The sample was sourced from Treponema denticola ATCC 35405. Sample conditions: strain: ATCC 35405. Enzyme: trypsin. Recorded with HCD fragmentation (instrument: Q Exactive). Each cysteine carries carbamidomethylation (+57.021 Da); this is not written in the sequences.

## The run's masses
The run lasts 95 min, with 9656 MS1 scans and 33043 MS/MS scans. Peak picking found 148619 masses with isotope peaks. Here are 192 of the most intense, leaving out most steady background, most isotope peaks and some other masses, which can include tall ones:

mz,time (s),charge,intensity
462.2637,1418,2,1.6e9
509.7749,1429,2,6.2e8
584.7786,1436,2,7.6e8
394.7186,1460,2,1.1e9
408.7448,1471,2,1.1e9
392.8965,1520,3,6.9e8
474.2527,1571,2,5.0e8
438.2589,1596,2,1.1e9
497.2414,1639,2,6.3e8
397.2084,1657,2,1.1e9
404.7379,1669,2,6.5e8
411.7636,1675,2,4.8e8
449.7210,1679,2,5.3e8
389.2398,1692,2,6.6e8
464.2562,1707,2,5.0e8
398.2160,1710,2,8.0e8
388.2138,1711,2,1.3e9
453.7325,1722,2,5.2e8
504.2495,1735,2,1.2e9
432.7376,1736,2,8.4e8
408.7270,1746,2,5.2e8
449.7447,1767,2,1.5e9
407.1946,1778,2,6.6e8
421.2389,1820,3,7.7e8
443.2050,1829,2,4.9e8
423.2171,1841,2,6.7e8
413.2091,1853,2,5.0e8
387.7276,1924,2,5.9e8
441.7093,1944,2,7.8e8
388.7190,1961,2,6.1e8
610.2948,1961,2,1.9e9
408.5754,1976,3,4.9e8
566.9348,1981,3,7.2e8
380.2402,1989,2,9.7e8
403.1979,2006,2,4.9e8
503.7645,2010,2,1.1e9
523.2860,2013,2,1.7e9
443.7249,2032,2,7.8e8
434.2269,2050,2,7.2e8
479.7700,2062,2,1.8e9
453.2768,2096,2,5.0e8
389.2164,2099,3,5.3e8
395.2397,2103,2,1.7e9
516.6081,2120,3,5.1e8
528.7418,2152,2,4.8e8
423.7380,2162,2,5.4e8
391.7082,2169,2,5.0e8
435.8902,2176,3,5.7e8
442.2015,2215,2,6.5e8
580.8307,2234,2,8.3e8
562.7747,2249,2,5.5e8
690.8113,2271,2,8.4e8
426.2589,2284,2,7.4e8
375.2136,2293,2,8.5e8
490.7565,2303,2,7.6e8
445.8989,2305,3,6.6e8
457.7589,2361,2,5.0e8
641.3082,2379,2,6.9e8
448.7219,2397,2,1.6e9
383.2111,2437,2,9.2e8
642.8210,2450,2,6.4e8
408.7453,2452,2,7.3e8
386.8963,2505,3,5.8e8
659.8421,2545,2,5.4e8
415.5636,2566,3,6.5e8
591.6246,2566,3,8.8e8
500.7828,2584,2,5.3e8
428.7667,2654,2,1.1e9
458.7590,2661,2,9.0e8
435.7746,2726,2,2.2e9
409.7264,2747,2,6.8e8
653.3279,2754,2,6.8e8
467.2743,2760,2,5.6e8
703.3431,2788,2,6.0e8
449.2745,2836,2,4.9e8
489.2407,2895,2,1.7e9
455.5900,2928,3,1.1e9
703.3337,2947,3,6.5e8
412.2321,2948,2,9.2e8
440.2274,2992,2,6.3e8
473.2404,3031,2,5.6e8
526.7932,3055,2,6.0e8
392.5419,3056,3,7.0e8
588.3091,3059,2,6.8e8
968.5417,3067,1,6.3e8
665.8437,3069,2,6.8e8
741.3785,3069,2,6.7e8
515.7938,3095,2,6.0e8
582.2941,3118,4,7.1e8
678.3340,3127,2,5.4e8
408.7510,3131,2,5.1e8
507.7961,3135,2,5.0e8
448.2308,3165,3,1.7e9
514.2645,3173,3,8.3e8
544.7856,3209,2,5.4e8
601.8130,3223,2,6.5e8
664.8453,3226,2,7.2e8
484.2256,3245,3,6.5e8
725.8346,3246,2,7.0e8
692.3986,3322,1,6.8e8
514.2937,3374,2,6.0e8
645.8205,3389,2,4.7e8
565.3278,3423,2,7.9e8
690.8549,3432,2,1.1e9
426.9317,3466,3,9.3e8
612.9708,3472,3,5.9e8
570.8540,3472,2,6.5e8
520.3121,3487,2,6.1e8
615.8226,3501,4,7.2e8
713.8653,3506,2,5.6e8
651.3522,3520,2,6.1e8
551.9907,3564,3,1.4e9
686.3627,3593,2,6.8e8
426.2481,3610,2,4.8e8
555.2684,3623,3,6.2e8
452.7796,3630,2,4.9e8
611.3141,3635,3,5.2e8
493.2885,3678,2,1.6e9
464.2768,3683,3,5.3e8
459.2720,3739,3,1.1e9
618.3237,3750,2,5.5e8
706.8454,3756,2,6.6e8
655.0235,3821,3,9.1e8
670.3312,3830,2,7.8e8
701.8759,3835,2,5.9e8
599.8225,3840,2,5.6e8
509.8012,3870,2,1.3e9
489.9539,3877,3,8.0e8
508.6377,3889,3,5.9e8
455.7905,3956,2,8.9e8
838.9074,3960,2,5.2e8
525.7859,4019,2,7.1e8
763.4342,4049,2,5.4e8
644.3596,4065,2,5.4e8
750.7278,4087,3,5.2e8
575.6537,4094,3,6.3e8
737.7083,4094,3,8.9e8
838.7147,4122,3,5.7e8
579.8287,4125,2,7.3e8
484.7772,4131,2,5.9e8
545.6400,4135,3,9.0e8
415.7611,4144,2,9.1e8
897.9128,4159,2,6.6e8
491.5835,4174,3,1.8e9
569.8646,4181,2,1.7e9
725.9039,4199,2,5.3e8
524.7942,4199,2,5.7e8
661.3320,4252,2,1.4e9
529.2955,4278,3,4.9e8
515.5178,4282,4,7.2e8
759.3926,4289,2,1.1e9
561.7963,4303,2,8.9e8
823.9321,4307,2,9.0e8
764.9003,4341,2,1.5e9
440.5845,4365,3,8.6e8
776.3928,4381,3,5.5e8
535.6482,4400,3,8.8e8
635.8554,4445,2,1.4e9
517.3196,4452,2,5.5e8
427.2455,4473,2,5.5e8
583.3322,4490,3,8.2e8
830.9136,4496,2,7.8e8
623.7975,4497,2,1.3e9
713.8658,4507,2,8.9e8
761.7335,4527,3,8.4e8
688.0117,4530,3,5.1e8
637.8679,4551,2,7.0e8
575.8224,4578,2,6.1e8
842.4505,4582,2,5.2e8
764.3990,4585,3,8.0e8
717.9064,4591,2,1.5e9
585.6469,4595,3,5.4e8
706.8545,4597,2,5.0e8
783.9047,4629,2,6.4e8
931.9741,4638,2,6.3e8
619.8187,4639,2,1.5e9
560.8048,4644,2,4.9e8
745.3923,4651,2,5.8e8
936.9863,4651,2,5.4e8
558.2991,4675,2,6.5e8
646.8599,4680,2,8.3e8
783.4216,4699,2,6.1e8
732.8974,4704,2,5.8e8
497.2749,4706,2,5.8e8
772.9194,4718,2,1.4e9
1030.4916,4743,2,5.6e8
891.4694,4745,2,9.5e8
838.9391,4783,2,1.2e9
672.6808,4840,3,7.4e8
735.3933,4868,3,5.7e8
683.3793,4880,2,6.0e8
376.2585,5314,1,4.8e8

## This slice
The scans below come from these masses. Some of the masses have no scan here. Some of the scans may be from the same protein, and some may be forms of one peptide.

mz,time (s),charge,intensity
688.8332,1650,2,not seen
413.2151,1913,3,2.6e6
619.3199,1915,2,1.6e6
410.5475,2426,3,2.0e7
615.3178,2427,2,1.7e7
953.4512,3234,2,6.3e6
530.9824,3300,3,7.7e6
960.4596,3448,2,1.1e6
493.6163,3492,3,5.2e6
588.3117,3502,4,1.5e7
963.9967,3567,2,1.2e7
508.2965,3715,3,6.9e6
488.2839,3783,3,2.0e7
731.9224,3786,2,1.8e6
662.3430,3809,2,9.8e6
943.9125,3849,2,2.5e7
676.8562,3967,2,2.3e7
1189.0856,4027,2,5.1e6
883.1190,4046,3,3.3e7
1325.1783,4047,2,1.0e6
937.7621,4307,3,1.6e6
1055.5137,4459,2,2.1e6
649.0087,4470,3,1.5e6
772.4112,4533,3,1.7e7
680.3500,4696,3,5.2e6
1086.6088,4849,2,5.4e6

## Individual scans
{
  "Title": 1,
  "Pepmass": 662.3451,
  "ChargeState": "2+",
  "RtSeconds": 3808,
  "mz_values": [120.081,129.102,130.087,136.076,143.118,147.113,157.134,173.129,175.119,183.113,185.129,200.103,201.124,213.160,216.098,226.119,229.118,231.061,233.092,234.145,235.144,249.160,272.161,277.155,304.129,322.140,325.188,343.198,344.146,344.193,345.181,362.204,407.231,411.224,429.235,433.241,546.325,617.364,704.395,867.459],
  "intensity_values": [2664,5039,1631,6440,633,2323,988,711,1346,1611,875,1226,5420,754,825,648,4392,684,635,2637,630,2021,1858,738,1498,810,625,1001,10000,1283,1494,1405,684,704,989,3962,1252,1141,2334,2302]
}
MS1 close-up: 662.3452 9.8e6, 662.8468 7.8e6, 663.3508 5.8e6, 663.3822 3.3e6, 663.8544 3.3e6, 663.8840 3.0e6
Peptide call: LDDIYSAIAQSK
Match probability: 99%
From: PASTA domain protein (TDE_1643, Q73M66)
Ion assignments:
y1-H2O	129.102
y1-NH3	130.087
imm. Y	136.076
y1	147.113
int. AI-CO	157.134
int. AI	185.129
int. AQ	200.103
a2	201.124
int. QS	216.098
b2	229.118
int. DD	231.061
y2	234.145
int. IY-CO	249.160
int. SAI	272.161
int. IY	277.155
int. YSA-H2O	304.129
int. YSA	322.140
int. SAIA	343.198
b3	344.146
y3-H2O	344.193
y3-NH3	345.181
y3	362.204
y4	433.241
y5	546.325
y6	617.364
y7	704.395
y8	867.459

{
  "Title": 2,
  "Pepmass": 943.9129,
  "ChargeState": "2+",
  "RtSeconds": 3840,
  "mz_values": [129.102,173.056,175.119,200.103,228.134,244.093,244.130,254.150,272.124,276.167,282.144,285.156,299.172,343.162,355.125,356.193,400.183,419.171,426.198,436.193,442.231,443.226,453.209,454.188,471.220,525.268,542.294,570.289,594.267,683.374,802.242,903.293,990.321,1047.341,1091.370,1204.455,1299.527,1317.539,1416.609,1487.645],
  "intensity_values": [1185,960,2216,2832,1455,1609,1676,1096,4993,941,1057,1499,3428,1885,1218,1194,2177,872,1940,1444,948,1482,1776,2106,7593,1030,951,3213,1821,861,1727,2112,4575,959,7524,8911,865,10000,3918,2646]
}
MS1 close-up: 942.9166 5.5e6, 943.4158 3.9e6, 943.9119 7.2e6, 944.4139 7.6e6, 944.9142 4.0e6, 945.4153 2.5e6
Peptide call: unidentified

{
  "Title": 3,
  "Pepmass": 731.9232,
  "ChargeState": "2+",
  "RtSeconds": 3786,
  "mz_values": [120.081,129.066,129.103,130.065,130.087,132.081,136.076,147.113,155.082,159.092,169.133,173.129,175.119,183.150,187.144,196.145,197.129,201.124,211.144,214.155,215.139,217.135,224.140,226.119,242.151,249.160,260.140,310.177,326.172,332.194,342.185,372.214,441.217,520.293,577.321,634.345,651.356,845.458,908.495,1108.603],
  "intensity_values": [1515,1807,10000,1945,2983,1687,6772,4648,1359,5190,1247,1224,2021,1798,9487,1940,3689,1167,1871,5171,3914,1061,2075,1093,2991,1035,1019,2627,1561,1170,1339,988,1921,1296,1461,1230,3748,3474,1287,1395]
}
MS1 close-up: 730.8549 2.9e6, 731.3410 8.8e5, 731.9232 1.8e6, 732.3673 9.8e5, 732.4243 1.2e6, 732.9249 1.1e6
Peptide call: QLISIKEPIMYK
Match probability: 99%
From: PASTA domain protein (TDE_1643, Q73M66)
Ion assignments:
y1-H2O	129.103
y1-NH3	130.087
imm. Y	136.076
y1	147.113
a2	214.155
b2-H2O	224.140
b2	242.151
y2	310.177
int. PIM	342.185
y3	441.217
y5	651.356
y7	908.495
y9	1108.603

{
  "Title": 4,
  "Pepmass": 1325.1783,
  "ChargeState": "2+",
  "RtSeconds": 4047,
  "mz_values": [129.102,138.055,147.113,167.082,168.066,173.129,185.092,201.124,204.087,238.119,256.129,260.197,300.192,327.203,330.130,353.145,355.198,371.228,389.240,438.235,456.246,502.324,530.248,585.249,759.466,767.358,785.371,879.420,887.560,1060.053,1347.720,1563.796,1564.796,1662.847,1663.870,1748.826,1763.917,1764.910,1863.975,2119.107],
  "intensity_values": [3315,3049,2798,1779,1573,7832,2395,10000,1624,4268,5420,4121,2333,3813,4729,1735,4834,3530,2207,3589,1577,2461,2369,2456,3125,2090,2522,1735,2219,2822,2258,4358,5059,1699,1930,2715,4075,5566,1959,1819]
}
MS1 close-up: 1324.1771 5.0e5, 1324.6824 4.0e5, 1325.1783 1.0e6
Peptide call: SLVDDPSAVTVSESEN(deam)EKGTVIELK via the M+2 peak
Match probability: 90%
From: RNA-binding protein KhpA (khpA, Q73PB7)
Ion assignments:
y1-H2O	129.102
y1	147.113
int. PS-H2O	167.082
a2	173.129
int. PS	185.092
b2	201.124
int. PSA-H2O	238.119
int. PSA	256.129
y2	260.197
b3	300.192
int. VDD	330.130
int. PSAV	355.198
y3-H2O	371.228
y3	389.240
int. PSAVT	456.246
y4	502.324
b5	530.248
y7	759.466
b8-H2O	767.358
b8	785.371
y8	887.560
y12	1347.720
y14	1563.796
y14 13C	1564.796
y15	1662.847
y16	1763.917
y16 13C	1764.910

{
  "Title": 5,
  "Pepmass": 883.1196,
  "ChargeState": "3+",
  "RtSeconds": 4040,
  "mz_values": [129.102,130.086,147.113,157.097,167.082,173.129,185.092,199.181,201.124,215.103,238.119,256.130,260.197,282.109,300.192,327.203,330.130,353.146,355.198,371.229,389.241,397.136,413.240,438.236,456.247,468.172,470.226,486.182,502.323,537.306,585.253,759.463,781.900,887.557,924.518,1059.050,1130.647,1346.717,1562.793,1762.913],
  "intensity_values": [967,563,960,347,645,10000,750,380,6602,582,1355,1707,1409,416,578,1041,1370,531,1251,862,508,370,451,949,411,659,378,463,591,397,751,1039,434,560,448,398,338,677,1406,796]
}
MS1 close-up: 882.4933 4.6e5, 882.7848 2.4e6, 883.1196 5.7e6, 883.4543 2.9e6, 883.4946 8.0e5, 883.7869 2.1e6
Peptide call: SLVDDPSAVTVSESENEKGTVIELK via the M+1 peak
Match probability: 99%
From: RNA-binding protein KhpA (khpA, Q73PB7)
Ion assignments:
y1-H2O	129.102
y1-NH3	130.086
y1	147.113
int. PS-CO	157.097
int. PS-H2O	167.082
a2	173.129
int. PS	185.092
b2	201.124
int. VD	215.103
int. PSA-H2O	238.119
int. PSA	256.130
y2	260.197
b3	300.192
int. VDD	330.130
int. PSAV	355.198
y3-H2O	371.229
y3	389.241
int. PSAVT	456.247
y4	502.323
y7	759.463
y14 2+	781.900
y8	887.557
y20 2+	1059.050
y10	1130.647
y12	1346.717
y14	1562.793
y16	1762.913

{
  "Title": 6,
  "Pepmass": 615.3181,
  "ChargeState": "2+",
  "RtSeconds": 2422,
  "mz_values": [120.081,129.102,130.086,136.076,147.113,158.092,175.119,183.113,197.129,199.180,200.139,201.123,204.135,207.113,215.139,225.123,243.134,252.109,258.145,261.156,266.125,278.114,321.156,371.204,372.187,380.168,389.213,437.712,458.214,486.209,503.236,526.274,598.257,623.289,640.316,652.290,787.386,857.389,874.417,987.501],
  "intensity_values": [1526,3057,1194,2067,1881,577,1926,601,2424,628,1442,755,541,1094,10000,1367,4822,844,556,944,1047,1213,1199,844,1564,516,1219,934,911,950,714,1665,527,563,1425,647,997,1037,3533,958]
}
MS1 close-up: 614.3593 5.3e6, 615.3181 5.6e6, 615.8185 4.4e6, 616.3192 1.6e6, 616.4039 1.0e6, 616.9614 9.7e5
Peptide call: ELISFNHQGGK
Match probability: 99%
From: PASTA domain protein (TDE_1643, Q73M66)
Ion assignments:
imm. F	120.081
y1-H2O	129.102
y1-NH3	130.086
y1	147.113
int. IS-H2O	183.113
int. IS	201.123
y2	204.135
a2	215.139
b2-H2O	225.123
b2	243.134
int. NH	252.109
y3	261.156
int. HQ	266.125
y4-H2O	371.204
y4-NH3	372.187
int. NHQ	380.168
y4	389.213
y8 2+	437.712
int. SFNH	486.209
y5	526.274
y6-NH3	623.289
y6	640.316
y7	787.386
y8-NH3	857.389
y8	874.417
y9	987.501

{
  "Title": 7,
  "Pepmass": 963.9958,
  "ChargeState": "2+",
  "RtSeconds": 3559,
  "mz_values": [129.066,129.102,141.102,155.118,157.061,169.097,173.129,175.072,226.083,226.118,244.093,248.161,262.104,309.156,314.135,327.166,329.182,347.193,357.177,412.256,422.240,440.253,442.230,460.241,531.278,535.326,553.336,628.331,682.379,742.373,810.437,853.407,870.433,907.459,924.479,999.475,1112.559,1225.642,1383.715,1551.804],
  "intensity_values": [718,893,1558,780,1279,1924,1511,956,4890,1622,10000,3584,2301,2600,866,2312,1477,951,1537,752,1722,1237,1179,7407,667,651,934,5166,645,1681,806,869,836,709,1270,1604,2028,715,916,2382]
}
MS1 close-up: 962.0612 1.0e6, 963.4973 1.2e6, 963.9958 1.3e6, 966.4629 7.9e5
Peptide call: SSSIPAGTILEQNPAPDTK via the M+1 peak
Match probability: 99%
From: PASTA domain protein (TDE_1643, Q73M66)
Ion assignments:
int. AG	129.066
y1-H2O	129.102
int. PA-CO	141.102
b2-H2O	157.061
int. PA	169.097
b2	175.072
int. PAG	226.118
b3-H2O	244.093
y2	248.161
b3	262.104
int. PDT	314.135
int. PAGT	327.166
b4-H2O	357.177
int. PAGTI	440.253
y4-H2O	442.230
y4	460.241
y5	531.278
int. PAGTIL	553.336
y6	628.331
y7	742.373
y8-NH3	853.407
y8	870.433
y9	999.475
y10	1112.559
y11	1225.642
y13	1383.715
y15	1551.804

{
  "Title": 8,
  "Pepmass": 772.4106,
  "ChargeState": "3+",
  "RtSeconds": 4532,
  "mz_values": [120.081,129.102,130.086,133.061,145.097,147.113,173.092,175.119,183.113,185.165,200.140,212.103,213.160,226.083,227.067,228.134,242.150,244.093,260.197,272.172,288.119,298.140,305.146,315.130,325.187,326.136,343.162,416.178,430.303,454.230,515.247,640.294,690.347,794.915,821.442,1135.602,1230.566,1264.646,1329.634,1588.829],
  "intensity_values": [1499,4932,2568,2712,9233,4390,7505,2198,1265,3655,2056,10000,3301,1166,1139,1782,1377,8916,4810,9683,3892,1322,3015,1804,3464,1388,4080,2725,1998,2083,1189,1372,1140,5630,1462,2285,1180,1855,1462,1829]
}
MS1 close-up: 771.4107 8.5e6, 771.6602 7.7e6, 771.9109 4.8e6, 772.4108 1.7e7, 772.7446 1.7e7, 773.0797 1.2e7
Peptide call: TADQVLVPNIEGEKFEDAVLK
Match probability: 99%
From: PASTA domain protein (TDE_1643, Q73M66)
Ion assignments:
imm. F	120.081
y1-H2O	129.102
y1-NH3	130.086
a2	145.097
y1	147.113
b2	173.092
int. VL-CO	185.165
int. QV-CO	200.140
int. PN	212.103
int. VL	213.160
int. QV	228.134
int. DQ	244.093
y2	260.197
b3	288.119
int. ADQ	315.130
int. PNI	325.187
int. DQV	343.162
b4	416.178
y4	430.303
int. PNIE	454.230
b5	515.247
int. PNIEGE	640.294
y14 2+	794.915
y7	821.442
y10	1135.602
y11	1264.646
y14	1588.829

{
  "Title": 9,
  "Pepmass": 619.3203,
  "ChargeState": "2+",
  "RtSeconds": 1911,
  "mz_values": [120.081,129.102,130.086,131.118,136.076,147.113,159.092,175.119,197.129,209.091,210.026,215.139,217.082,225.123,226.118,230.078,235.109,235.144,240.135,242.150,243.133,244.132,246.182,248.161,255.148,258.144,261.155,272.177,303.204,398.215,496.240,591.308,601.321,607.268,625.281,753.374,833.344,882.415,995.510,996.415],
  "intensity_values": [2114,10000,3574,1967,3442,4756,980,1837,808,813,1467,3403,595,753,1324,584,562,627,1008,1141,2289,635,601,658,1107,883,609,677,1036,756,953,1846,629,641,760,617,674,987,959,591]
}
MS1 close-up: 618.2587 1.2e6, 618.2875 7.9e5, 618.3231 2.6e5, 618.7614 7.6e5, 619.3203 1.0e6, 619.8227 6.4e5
Peptide call: IELEKEGYEK
Match probability: 99%
From: Uncharacterized protein (TDE_1552, Q73MF6)
Ion assignments:
y1-H2O	129.102
y1-NH3	130.086
imm. Y	136.076
y1	147.113
a2	215.139
b2-H2O	225.123
b2	243.133
y2-H2O	258.144
y4	496.240
y5-H2O	607.268
y5	625.281
y6	753.374
y7	882.415
y8	995.510

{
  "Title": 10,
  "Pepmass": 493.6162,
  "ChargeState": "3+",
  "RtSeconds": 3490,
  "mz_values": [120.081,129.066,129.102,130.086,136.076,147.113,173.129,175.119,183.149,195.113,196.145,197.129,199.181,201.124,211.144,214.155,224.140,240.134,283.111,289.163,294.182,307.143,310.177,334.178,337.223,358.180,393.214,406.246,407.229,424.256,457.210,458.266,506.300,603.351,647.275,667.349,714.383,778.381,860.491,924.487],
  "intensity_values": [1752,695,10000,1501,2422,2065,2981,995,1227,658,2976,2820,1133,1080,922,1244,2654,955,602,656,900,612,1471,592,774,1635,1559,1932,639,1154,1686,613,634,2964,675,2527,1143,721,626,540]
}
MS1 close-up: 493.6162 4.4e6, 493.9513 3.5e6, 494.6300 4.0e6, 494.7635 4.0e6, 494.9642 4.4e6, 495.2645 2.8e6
Compared with scan 3, this peptide measures about 15.99 Da heavier. Shared peaks include that scan's y1 and y2. Shifted by that mass: that scan's y3 to 457.210, y5 to 667.349, y7 to 924.487.
Peptide call: QLISIKEPIM(ox)YK
Match probability: 90%
From: PASTA domain protein (TDE_1643, Q73M66)
Ion assignments:
y1-H2O	129.102
y1-NH3	130.086
imm. Y	136.076
y1	147.113
a2	214.155
b2-H2O	224.140
y2	310.177
y5 2+	334.178
b3-H2O	337.223
int. PIM(ox)	358.180
y3-CH4SO	393.214
b4-H2O	424.256
y3	457.210
y4-CH4SO	506.300
y5-CH4SO	603.351
y5	667.349
y6-H2O	778.381
y7-CH4SO	860.491
y7	924.487

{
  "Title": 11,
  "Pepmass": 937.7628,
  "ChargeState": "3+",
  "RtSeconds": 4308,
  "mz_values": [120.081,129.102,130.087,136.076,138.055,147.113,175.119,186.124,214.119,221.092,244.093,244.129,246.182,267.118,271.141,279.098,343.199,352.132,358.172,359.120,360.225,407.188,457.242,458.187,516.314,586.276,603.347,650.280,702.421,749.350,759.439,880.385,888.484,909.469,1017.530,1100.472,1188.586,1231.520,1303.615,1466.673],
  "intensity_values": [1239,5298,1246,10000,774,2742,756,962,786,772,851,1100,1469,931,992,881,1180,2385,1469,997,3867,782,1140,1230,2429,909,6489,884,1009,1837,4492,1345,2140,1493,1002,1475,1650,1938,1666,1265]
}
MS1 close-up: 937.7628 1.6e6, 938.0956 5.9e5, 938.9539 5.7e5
Peptide call: YKDDAGVMYGMIYDGNEEGVSGVNVK via the M+1 peak
Match probability: 99%
From: Uncharacterized protein (TDE_1552, Q73MF6)
Ion assignments:
y1-H2O	129.102
y1-NH3	130.087
imm. Y	136.076
y1	147.113
int. VN-CO	186.124
int. VN	214.119
int. YG	221.092
int. NE	244.093
int. KD	244.129
y2	246.182
int. GVN	271.141
int. YD	279.098
y3-NH3	343.199
int. MYG	352.132
int. SGVN	358.172
int. DDAG	359.120
y3	360.225
b3	407.188
y5	516.314
y12-NH3 2+	586.276
y6	603.347
b6	650.280
y7	702.421
b7	749.350
y8	759.439
b8	880.385
y9	888.484
y10	1017.530
b10	1100.472
y12	1188.586
b11	1231.520
y13	1303.615
y14	1466.673

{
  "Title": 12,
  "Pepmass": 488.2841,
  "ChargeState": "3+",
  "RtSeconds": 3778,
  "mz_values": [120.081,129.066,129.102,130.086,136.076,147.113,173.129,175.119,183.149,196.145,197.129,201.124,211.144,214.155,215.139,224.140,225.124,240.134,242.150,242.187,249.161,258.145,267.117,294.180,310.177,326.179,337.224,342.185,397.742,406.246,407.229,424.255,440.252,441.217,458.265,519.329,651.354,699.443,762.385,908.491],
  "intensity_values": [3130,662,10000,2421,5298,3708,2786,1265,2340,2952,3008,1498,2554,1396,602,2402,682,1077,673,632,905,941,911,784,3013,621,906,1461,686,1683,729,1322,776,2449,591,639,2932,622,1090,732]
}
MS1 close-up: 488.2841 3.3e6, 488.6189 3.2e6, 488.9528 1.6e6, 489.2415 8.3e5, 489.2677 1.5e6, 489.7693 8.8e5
Same neutral mass as scan 3, in a different charge state and at about the same time. Recurring here: scan 3's b2, y1, y2, y3, y5 and y7.
Peptide call: QLISIKEPIMYK
Match probability: 99%
From: PASTA domain protein (TDE_1643, Q73M66)
Ion assignments:
y1-H2O	129.102
y1-NH3	130.086
imm. Y	136.076
y1	147.113
int. IS-CO	173.129
int. PI-CO	183.149
int. IS	201.124
int. PI	211.144
a2	214.155
b2-H2O	224.140
b2-NH3	225.124
int. KE-H2O	240.134
b2	242.150
int. IK	242.187
int. KE	258.145
y2	310.177
y5 2+	326.179
b3-H2O	337.224
int. PIM	342.185
b7-H2O 2+	397.742
b4-H2O	424.255
y3	441.217
int. SIKE	458.265
y5	651.354
y6-H2O	762.385
y7	908.491

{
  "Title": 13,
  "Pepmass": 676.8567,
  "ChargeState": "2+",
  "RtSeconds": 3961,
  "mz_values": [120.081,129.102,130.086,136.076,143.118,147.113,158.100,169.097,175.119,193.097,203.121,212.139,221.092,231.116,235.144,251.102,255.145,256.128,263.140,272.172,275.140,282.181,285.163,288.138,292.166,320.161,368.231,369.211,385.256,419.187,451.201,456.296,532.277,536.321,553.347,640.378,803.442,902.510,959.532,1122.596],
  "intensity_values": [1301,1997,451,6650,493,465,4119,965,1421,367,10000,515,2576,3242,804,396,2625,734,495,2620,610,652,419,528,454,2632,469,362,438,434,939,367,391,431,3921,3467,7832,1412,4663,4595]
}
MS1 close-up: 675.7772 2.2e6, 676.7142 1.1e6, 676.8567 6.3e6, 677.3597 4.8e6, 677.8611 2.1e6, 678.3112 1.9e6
Peptide call: MVYGVYSPALPR
Match probability: 99%
From: PASTA domain protein (TDE_1643, Q73M66)
Ion assignments:
imm. Y	136.076
int. PA	169.097
y1	175.119
int. YG-CO	193.097
a2	203.121
int. YG	221.092
b2	231.116
int. VY-CO	235.144
int. YS	251.102
y2-NH3	255.145
int. SPA	256.128
int. VY	263.140
y2	272.172
int. PAL	282.181
int. VYG	320.161
y3-NH3	368.231
int. SPAL	369.211
y3	385.256
b4	451.201
y4	456.296
y5-NH3	536.321
y5	553.347
y6	640.378
y7	803.442
y8	902.510
y9	959.532
y10	1122.596

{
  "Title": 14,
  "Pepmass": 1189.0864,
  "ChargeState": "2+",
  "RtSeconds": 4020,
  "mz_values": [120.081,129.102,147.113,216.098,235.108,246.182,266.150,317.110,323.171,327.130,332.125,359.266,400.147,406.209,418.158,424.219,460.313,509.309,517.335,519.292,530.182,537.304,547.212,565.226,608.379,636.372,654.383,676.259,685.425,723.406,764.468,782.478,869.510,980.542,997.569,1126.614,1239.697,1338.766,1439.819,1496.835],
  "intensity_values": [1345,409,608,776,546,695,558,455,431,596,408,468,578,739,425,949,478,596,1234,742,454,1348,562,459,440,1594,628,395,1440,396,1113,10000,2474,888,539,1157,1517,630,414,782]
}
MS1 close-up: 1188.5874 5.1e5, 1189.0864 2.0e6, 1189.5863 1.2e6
Peptide call: FSDNTEDAGTVLEQSPPAGTIVK via the M+1 peak
Match probability: 99%
From: PASTA domain protein (TDE_1643, Q73M66)
Ion assignments:
imm. F	120.081
y1-H2O	129.102
y1	147.113
int. NT	216.098
b2	235.108
y2	246.182
int. PPA	266.150
int. SDN	317.110
int. PPAG	323.171
b3-H2O	332.125
y3	359.266
int. SDNT	418.158
int. PPAGT	424.219
y4	460.313
y5	517.335
int. PPAGTI	537.304
b5-H2O	547.212
b5	565.226
b6-H2O	676.259
y7	685.425
y8-H2O	764.468
y8	782.478
y9	869.510
y10-NH3	980.542
y10	997.569
y11	1126.614
y12	1239.697
y13	1338.766
y14	1439.819
y15	1496.835

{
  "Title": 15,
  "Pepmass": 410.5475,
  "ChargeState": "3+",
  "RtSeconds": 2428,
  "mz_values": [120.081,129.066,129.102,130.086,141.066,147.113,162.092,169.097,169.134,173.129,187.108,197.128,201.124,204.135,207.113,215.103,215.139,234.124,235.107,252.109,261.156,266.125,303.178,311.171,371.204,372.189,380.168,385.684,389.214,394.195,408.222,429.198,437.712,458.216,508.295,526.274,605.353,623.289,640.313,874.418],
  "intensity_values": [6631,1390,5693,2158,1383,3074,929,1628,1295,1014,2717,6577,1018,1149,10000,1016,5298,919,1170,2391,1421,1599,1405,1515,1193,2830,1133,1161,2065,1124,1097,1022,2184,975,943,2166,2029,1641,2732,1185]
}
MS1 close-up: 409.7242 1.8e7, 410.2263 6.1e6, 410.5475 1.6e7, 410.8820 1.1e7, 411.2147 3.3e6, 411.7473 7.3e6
The same neutral mass as scan 6, at another charge and at about the same time. Shared peaks include that scan's y1, y2, y3, y4, y5, y6, y8 and y8 2+.
Peptide call: ELISFNHQGGK
Match probability: 99%
From: PASTA domain protein (TDE_1643, Q73M66)
Ion assignments:
imm. F	120.081
y1-H2O	129.102
y1-NH3	130.086
y1	147.113
int. IS-CO	173.129
y2-NH3	187.108
int. IS	201.124
y2	204.135
int. SF-CO	207.113
a2	215.139
int. SF	235.107
int. NH	252.109
y3	261.156
int. HQ	266.125
y4-H2O	371.204
y4-NH3	372.189
int. NHQ	380.168
y7-NH3 2+	385.684
y4	389.214
y7 2+	394.195
y8-NH3 2+	429.198
y8 2+	437.712
y5	526.274
y6-NH3	623.289
y6	640.313
y8	874.418

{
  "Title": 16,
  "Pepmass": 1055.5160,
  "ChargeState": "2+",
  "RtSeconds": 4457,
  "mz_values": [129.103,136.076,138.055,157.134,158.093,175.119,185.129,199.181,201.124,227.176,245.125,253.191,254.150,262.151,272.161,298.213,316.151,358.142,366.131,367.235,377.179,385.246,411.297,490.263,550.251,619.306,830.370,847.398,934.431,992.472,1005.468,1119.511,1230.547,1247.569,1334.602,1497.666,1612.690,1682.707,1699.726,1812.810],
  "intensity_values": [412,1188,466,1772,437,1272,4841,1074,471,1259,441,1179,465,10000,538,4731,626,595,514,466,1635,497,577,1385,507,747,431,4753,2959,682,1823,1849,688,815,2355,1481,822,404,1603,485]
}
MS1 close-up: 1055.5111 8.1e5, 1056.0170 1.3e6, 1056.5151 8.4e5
Peptide call: ALILSDYSQNASPMEIDSR
Match probability: 99%
From: RCK N-terminal domain-containing protein (TDE_2438, Q73JP4)
Ion assignments:
imm. Y	136.076
a2	157.134
y1-NH3	158.093
y1	175.119
b2	185.129
int. LI-CO	199.181
int. LS	201.124
int. LI	227.176
y2-NH3	245.125
y2	262.151
b3	298.213
int. LSD	316.151
int. PME	358.142
int. SDY	366.131
y3	377.179
b4	411.297
y4	490.263
y5	619.306
y7-NH3	830.370
y7	847.398
y8	934.431
y9	1005.468
y10	1119.511
y11-NH3	1230.547
y11	1247.569
y12	1334.602
y13	1497.666
y14	1612.690
y15-NH3	1682.707
y15	1699.726
y16	1812.810

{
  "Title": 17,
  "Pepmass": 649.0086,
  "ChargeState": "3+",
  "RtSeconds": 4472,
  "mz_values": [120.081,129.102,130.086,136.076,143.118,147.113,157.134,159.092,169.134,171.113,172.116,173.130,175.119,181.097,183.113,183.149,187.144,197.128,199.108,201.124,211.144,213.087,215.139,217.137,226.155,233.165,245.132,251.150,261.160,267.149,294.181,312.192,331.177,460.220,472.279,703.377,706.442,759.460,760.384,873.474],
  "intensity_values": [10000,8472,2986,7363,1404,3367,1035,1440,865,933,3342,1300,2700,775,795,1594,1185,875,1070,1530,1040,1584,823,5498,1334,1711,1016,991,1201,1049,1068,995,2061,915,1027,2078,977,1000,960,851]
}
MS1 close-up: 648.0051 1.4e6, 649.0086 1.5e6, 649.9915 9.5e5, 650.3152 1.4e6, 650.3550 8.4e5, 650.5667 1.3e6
Peptide call: none found

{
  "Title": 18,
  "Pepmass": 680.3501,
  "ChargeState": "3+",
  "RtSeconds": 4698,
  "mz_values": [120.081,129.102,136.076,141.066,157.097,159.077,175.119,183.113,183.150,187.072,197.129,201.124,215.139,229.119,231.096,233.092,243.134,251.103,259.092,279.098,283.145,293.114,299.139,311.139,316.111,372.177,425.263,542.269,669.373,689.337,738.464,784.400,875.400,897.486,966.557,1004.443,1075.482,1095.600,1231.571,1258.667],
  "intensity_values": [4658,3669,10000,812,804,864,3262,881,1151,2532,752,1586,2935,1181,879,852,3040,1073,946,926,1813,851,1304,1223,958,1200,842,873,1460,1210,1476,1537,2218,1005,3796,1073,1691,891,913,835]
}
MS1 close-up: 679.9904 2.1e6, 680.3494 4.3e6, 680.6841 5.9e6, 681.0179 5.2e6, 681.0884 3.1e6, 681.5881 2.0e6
Peptide call: IEEVFYYEPMSLLHIR
Match probability: 99%
From: Uncharacterized protein (TDE_1552, Q73MF6)
Ion assignments:
imm. F	120.081
imm. Y	136.076
y1	175.119
int. SL-H2O	183.113
int. SL	201.124
a2	215.139
int. EV	229.119
int. EE-CO	231.096
b2	243.134
int. EE	259.092
int. FY-CO	283.145
int. YE	293.114
int. FY	311.139
b3	372.177
y3	425.263
y6	738.464
y8	966.557
y9	1095.600
y10	1258.667
Another precursor seems to contribute: YDTELKPIMGEVIGVAEGEFTHER, charge 4, m/z 680.84; its peaks: b2 279.098, y4 542.269, y5 689.337, y7 875.400, y8 1004.443, y9 1075.482, y11 1231.571

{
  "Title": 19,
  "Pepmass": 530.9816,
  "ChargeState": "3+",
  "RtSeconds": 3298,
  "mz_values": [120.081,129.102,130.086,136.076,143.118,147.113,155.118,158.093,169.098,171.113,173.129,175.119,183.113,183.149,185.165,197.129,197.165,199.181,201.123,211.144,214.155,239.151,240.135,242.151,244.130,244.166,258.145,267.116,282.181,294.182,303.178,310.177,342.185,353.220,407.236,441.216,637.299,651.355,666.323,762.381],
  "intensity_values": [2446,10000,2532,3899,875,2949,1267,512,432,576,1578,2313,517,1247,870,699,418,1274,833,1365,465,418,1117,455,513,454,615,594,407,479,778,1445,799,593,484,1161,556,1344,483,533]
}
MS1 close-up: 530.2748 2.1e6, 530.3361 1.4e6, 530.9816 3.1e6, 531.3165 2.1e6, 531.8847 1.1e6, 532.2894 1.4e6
Against scan 3, the neutral mass is about 128.09 Da heavier. Recurring here: scan 3's y1, y2, y3 and y5.
Peptide call: KQLISIKEPIMYK
Match probability: 90%
From: PASTA domain protein (TDE_1643, Q73M66)
Ion assignments:
b2-H2O 2+	120.081
y1-H2O	129.102
y1-NH3	130.086
imm. Y	136.076
y1	147.113
b2-H2O	239.151
b2-NH3	240.135
y2	310.177
int. PIM	342.185
b3-NH3	353.220
y3	441.216
y5	651.355
y6-H2O	762.381

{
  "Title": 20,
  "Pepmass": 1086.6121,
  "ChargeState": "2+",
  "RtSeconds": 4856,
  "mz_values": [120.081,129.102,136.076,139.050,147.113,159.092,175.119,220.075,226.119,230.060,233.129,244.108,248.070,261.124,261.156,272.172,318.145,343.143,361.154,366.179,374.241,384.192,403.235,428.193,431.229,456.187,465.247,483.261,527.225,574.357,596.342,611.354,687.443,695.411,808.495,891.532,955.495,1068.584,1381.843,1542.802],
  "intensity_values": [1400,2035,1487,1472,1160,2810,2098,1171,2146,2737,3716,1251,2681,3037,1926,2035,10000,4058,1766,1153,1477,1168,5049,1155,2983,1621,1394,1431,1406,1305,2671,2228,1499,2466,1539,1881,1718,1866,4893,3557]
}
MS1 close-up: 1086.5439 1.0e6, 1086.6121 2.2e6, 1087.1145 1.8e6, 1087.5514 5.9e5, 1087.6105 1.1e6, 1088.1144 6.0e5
Peptide call: CSIPYGLPQGTVLVLTVLNK
Match probability: 90%
From: PASTA domain protein (TDE_1643, Q73M66)
Ion assignments:
y1-H2O	129.102
imm. Y	136.076
y1	147.113
a2	220.075
b2-H2O	230.060
b2	248.070
y2	261.156
int. PYG	318.145
b3-H2O	343.143
b3	361.154
y3	374.241
int. IPYG	431.229
y5	574.357
int. PQGTVL	596.342
y6	687.443
y13	1381.843

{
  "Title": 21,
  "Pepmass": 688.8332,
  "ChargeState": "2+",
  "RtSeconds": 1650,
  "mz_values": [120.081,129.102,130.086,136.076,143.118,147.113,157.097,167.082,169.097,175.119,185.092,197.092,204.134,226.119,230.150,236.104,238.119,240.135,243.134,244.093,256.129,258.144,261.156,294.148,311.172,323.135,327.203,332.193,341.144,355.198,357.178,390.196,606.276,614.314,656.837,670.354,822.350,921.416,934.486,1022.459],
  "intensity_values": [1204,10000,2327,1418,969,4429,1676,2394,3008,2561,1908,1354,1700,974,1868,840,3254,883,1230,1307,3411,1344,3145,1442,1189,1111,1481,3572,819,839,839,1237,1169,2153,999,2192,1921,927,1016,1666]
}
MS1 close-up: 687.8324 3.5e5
Peptide call: PSAVTVSESENEK
Match probability: 99%
From: RNA-binding protein KhpA (khpA, Q73PB7)
Ion assignments:
y1-H2O	129.102
y1-NH3	130.086
y1	147.113
a2	157.097
b2-H2O	167.082
b2	185.092
b3-H2O	238.119
b3	256.129
y2-H2O	258.144
a4	327.203
b4	355.198
y3	390.196
y5	606.276
y7	822.350
y8	921.416
y9	1022.459

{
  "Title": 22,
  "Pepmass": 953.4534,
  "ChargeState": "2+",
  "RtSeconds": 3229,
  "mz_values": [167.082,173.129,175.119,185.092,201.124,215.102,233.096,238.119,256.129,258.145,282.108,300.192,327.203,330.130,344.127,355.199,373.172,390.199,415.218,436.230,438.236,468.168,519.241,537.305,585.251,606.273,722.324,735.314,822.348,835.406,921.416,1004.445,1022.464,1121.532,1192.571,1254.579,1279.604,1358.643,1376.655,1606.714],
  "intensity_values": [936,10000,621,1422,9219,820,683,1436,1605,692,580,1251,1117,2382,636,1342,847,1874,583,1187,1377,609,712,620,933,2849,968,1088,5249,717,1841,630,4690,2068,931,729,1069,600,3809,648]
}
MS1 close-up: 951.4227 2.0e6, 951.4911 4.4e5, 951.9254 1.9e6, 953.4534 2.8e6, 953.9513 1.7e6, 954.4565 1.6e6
Against scan 21, this peptide measures about 529.24 Da heavier. The peaks in common include that scan's y3, y5, y7, y8 and y9.
Peptide call: SLVDDPSAVTVSESENEK
Match probability: 99%
From: RNA-binding protein KhpA (khpA, Q73PB7)
Ion assignments:
int. PS-H2O	167.082
a2	173.129
int. PS	185.092
b2	201.124
int. VD	215.102
int. PSA-H2O	238.119
int. PSA	256.129
y2-H2O	258.145
b3	300.192
int. VDD	330.130
int. PSAV	355.199
y3-NH3	373.172
y3	390.199
b4	415.218
y4	519.241
y5	606.273
y6	735.314
y7	822.348
y8	921.416
y9-H2O	1004.445
y9	1022.464
y10	1121.532
y11	1192.571
y12	1279.604
y13-H2O	1358.643
y13	1376.655
y15	1606.714

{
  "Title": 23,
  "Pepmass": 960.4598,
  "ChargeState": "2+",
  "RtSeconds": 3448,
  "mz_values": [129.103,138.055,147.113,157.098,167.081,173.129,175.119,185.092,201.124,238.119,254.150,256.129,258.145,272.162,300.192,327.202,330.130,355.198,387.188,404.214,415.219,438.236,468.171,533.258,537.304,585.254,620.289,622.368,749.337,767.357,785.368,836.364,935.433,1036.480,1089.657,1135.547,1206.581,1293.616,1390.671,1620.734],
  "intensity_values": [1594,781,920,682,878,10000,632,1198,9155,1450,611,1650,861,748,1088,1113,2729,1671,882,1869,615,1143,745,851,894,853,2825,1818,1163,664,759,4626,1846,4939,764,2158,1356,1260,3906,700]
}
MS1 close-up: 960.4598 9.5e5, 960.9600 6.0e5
Compared with scan 22, the neutral mass is about 14.01 Da heavier. Recurring here: that scan's b2, b3 and b4. Shifted by that mass: scan 22's y3 to 404.214, y4 to 533.258, y5 to 620.289, y6 to 749.337, y7 to 836.364.
Peptide call: SLVDDPSAVTVSESENE(me)K
Match probability: 85%
From: RNA-binding protein KhpA (khpA, Q73PB7)
Ion assignments:
y1-H2O	129.103
y1	147.113
int. PS-CO	157.098
int. PS-H2O	167.081
a2	173.129
int. PS	185.092
b2	201.124
int. PSA-H2O	238.119
int. PSA	256.129
int. SAV	258.145
y2-H2O	272.162
b3	300.192
int. VDD	330.130
int. PSAV	355.198
y3-NH3	387.188
y3	404.214
b4	415.219
y4	533.258
y5	620.289
y6	749.337
b8-H2O	767.357
b8	785.368
y7	836.364
y8	935.433
y9	1036.480
y10	1135.547
y11	1206.581
y12	1293.616
y13	1390.671
y15	1620.734

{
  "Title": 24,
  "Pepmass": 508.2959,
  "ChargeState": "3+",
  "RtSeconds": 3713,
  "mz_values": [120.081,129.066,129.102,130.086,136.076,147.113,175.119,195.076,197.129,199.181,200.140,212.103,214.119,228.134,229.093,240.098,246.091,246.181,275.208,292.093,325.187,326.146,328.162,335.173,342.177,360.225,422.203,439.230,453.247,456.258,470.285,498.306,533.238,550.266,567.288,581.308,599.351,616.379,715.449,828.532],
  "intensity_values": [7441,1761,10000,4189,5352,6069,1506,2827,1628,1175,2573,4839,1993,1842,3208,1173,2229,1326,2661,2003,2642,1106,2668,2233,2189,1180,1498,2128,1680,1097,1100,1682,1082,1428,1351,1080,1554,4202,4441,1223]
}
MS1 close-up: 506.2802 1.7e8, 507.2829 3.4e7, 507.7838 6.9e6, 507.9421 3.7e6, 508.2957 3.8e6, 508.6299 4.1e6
Peptide call: NPNIQQIVNNLKK
Match probability: 99%
From: RCK N-terminal domain-containing protein (TDE_2438, Q73JP4)
Ion assignments:
y1-H2O	129.102
y1-NH3	130.086
y1	147.113
b2-NH3	195.076
b2	212.103
y2	275.208
int. PNI	325.187
b3	326.146
int. VNN	328.162
int. NNL	342.177
b4-NH3	422.203
b4	439.230
int. PNIQ	453.247
y8-NH3 2+	470.285
b5-NH3	550.266
b5	567.288
int. PNIQQ	581.308
y5-NH3	599.351
y5	616.379
y6	715.449
y7	828.532

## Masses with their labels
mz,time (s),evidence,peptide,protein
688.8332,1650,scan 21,PSAVTVSESENEK,khpA
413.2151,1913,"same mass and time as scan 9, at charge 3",IELEKEGYEK,Uncharacterized protein (Q73MF6)
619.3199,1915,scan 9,IELEKEGYEK,Uncharacterized protein (Q73MF6)
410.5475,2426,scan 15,ELISFNHQGGK,PASTA domain protein (Q73M66)
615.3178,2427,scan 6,ELISFNHQGGK,PASTA domain protein (Q73M66)
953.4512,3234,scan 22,SLVDDPSAVTVSESENEK,khpA
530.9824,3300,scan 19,KQLISIKEPIMYK,PASTA domain protein (Q73M66)
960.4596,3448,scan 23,SLVDDPSAVTVSESENE(me)K,khpA
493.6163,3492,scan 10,QLISIKEPIM(ox)YK,PASTA domain protein (Q73M66)
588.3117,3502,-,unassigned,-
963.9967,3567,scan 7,SSSIPAGTILEQNPAPDTK via the M+1 peak,PASTA domain protein (Q73M66)
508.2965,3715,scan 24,NPNIQQIVNNLKK,RCK N-terminal domain-containing protein (Q73JP4)
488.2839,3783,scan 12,QLISIKEPIMYK,PASTA domain protein (Q73M66)
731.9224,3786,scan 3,QLISIKEPIMYK,PASTA domain protein (Q73M66)
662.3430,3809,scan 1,LDDIYSAIAQSK,PASTA domain protein (Q73M66)
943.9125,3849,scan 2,unassigned,-
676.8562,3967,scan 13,MVYGVYSPALPR,PASTA domain protein (Q73M66)
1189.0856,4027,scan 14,FSDNTEDAGTVLEQSPPAGTIVK via the M+1 peak,PASTA domain protein (Q73M66)
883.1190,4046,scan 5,SLVDDPSAVTVSESENEKGTVIELK via the M+1 peak,khpA
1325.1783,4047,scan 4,SLVDDPSAVTVSESEN(deam)EKGTVIELK via the M+2 peak,khpA
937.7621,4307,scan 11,YKDDAGVMYGMIYDGNEEGVSGVNVK via the M+1 peak,Uncharacterized protein (Q73MF6)
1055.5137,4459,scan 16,ALILSDYSQNASPMEIDSR,RCK N-terminal domain-containing protein (Q73JP4)
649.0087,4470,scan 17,unassigned,-
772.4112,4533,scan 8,TADQVLVPNIEGEKFEDAVLK,PASTA domain protein (Q73M66)
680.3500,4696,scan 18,IEEVFYYEPMSLLHIR,Uncharacterized protein (Q73MF6)
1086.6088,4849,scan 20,CSIPYGLPQGTVLVLTVLNK,PASTA domain protein (Q73M66)

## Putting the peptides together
- Scans 1, 3, 6, 7, 8, 10, 12, 13, 14, 15, 19 and 20: 9 peptides of PASTA domain protein (TDE_1643, Q73M66). These scans cover residues 42-62, 76-98, 140-171, 201-212, 260-271 and 291-321 of its 330 residues.
- Scans 4, 5, 21, 22 and 23: 3 peptides of RNA-binding protein KhpA (khpA, Q73PB7). These scans cover residues 12-36 of its 77 residues.
- Scans 9, 11 and 18: 3 peptides of Uncharacterized protein (TDE_1552, Q73MF6). These scans cover residues 31-56 and 88-113 of its 193 residues.
- Scans 16 and 24: 2 peptides of RCK N-terminal domain-containing protein (TDE_2438, Q73JP4). These scans cover residues 218-236 and 361-373 of its 430 residues.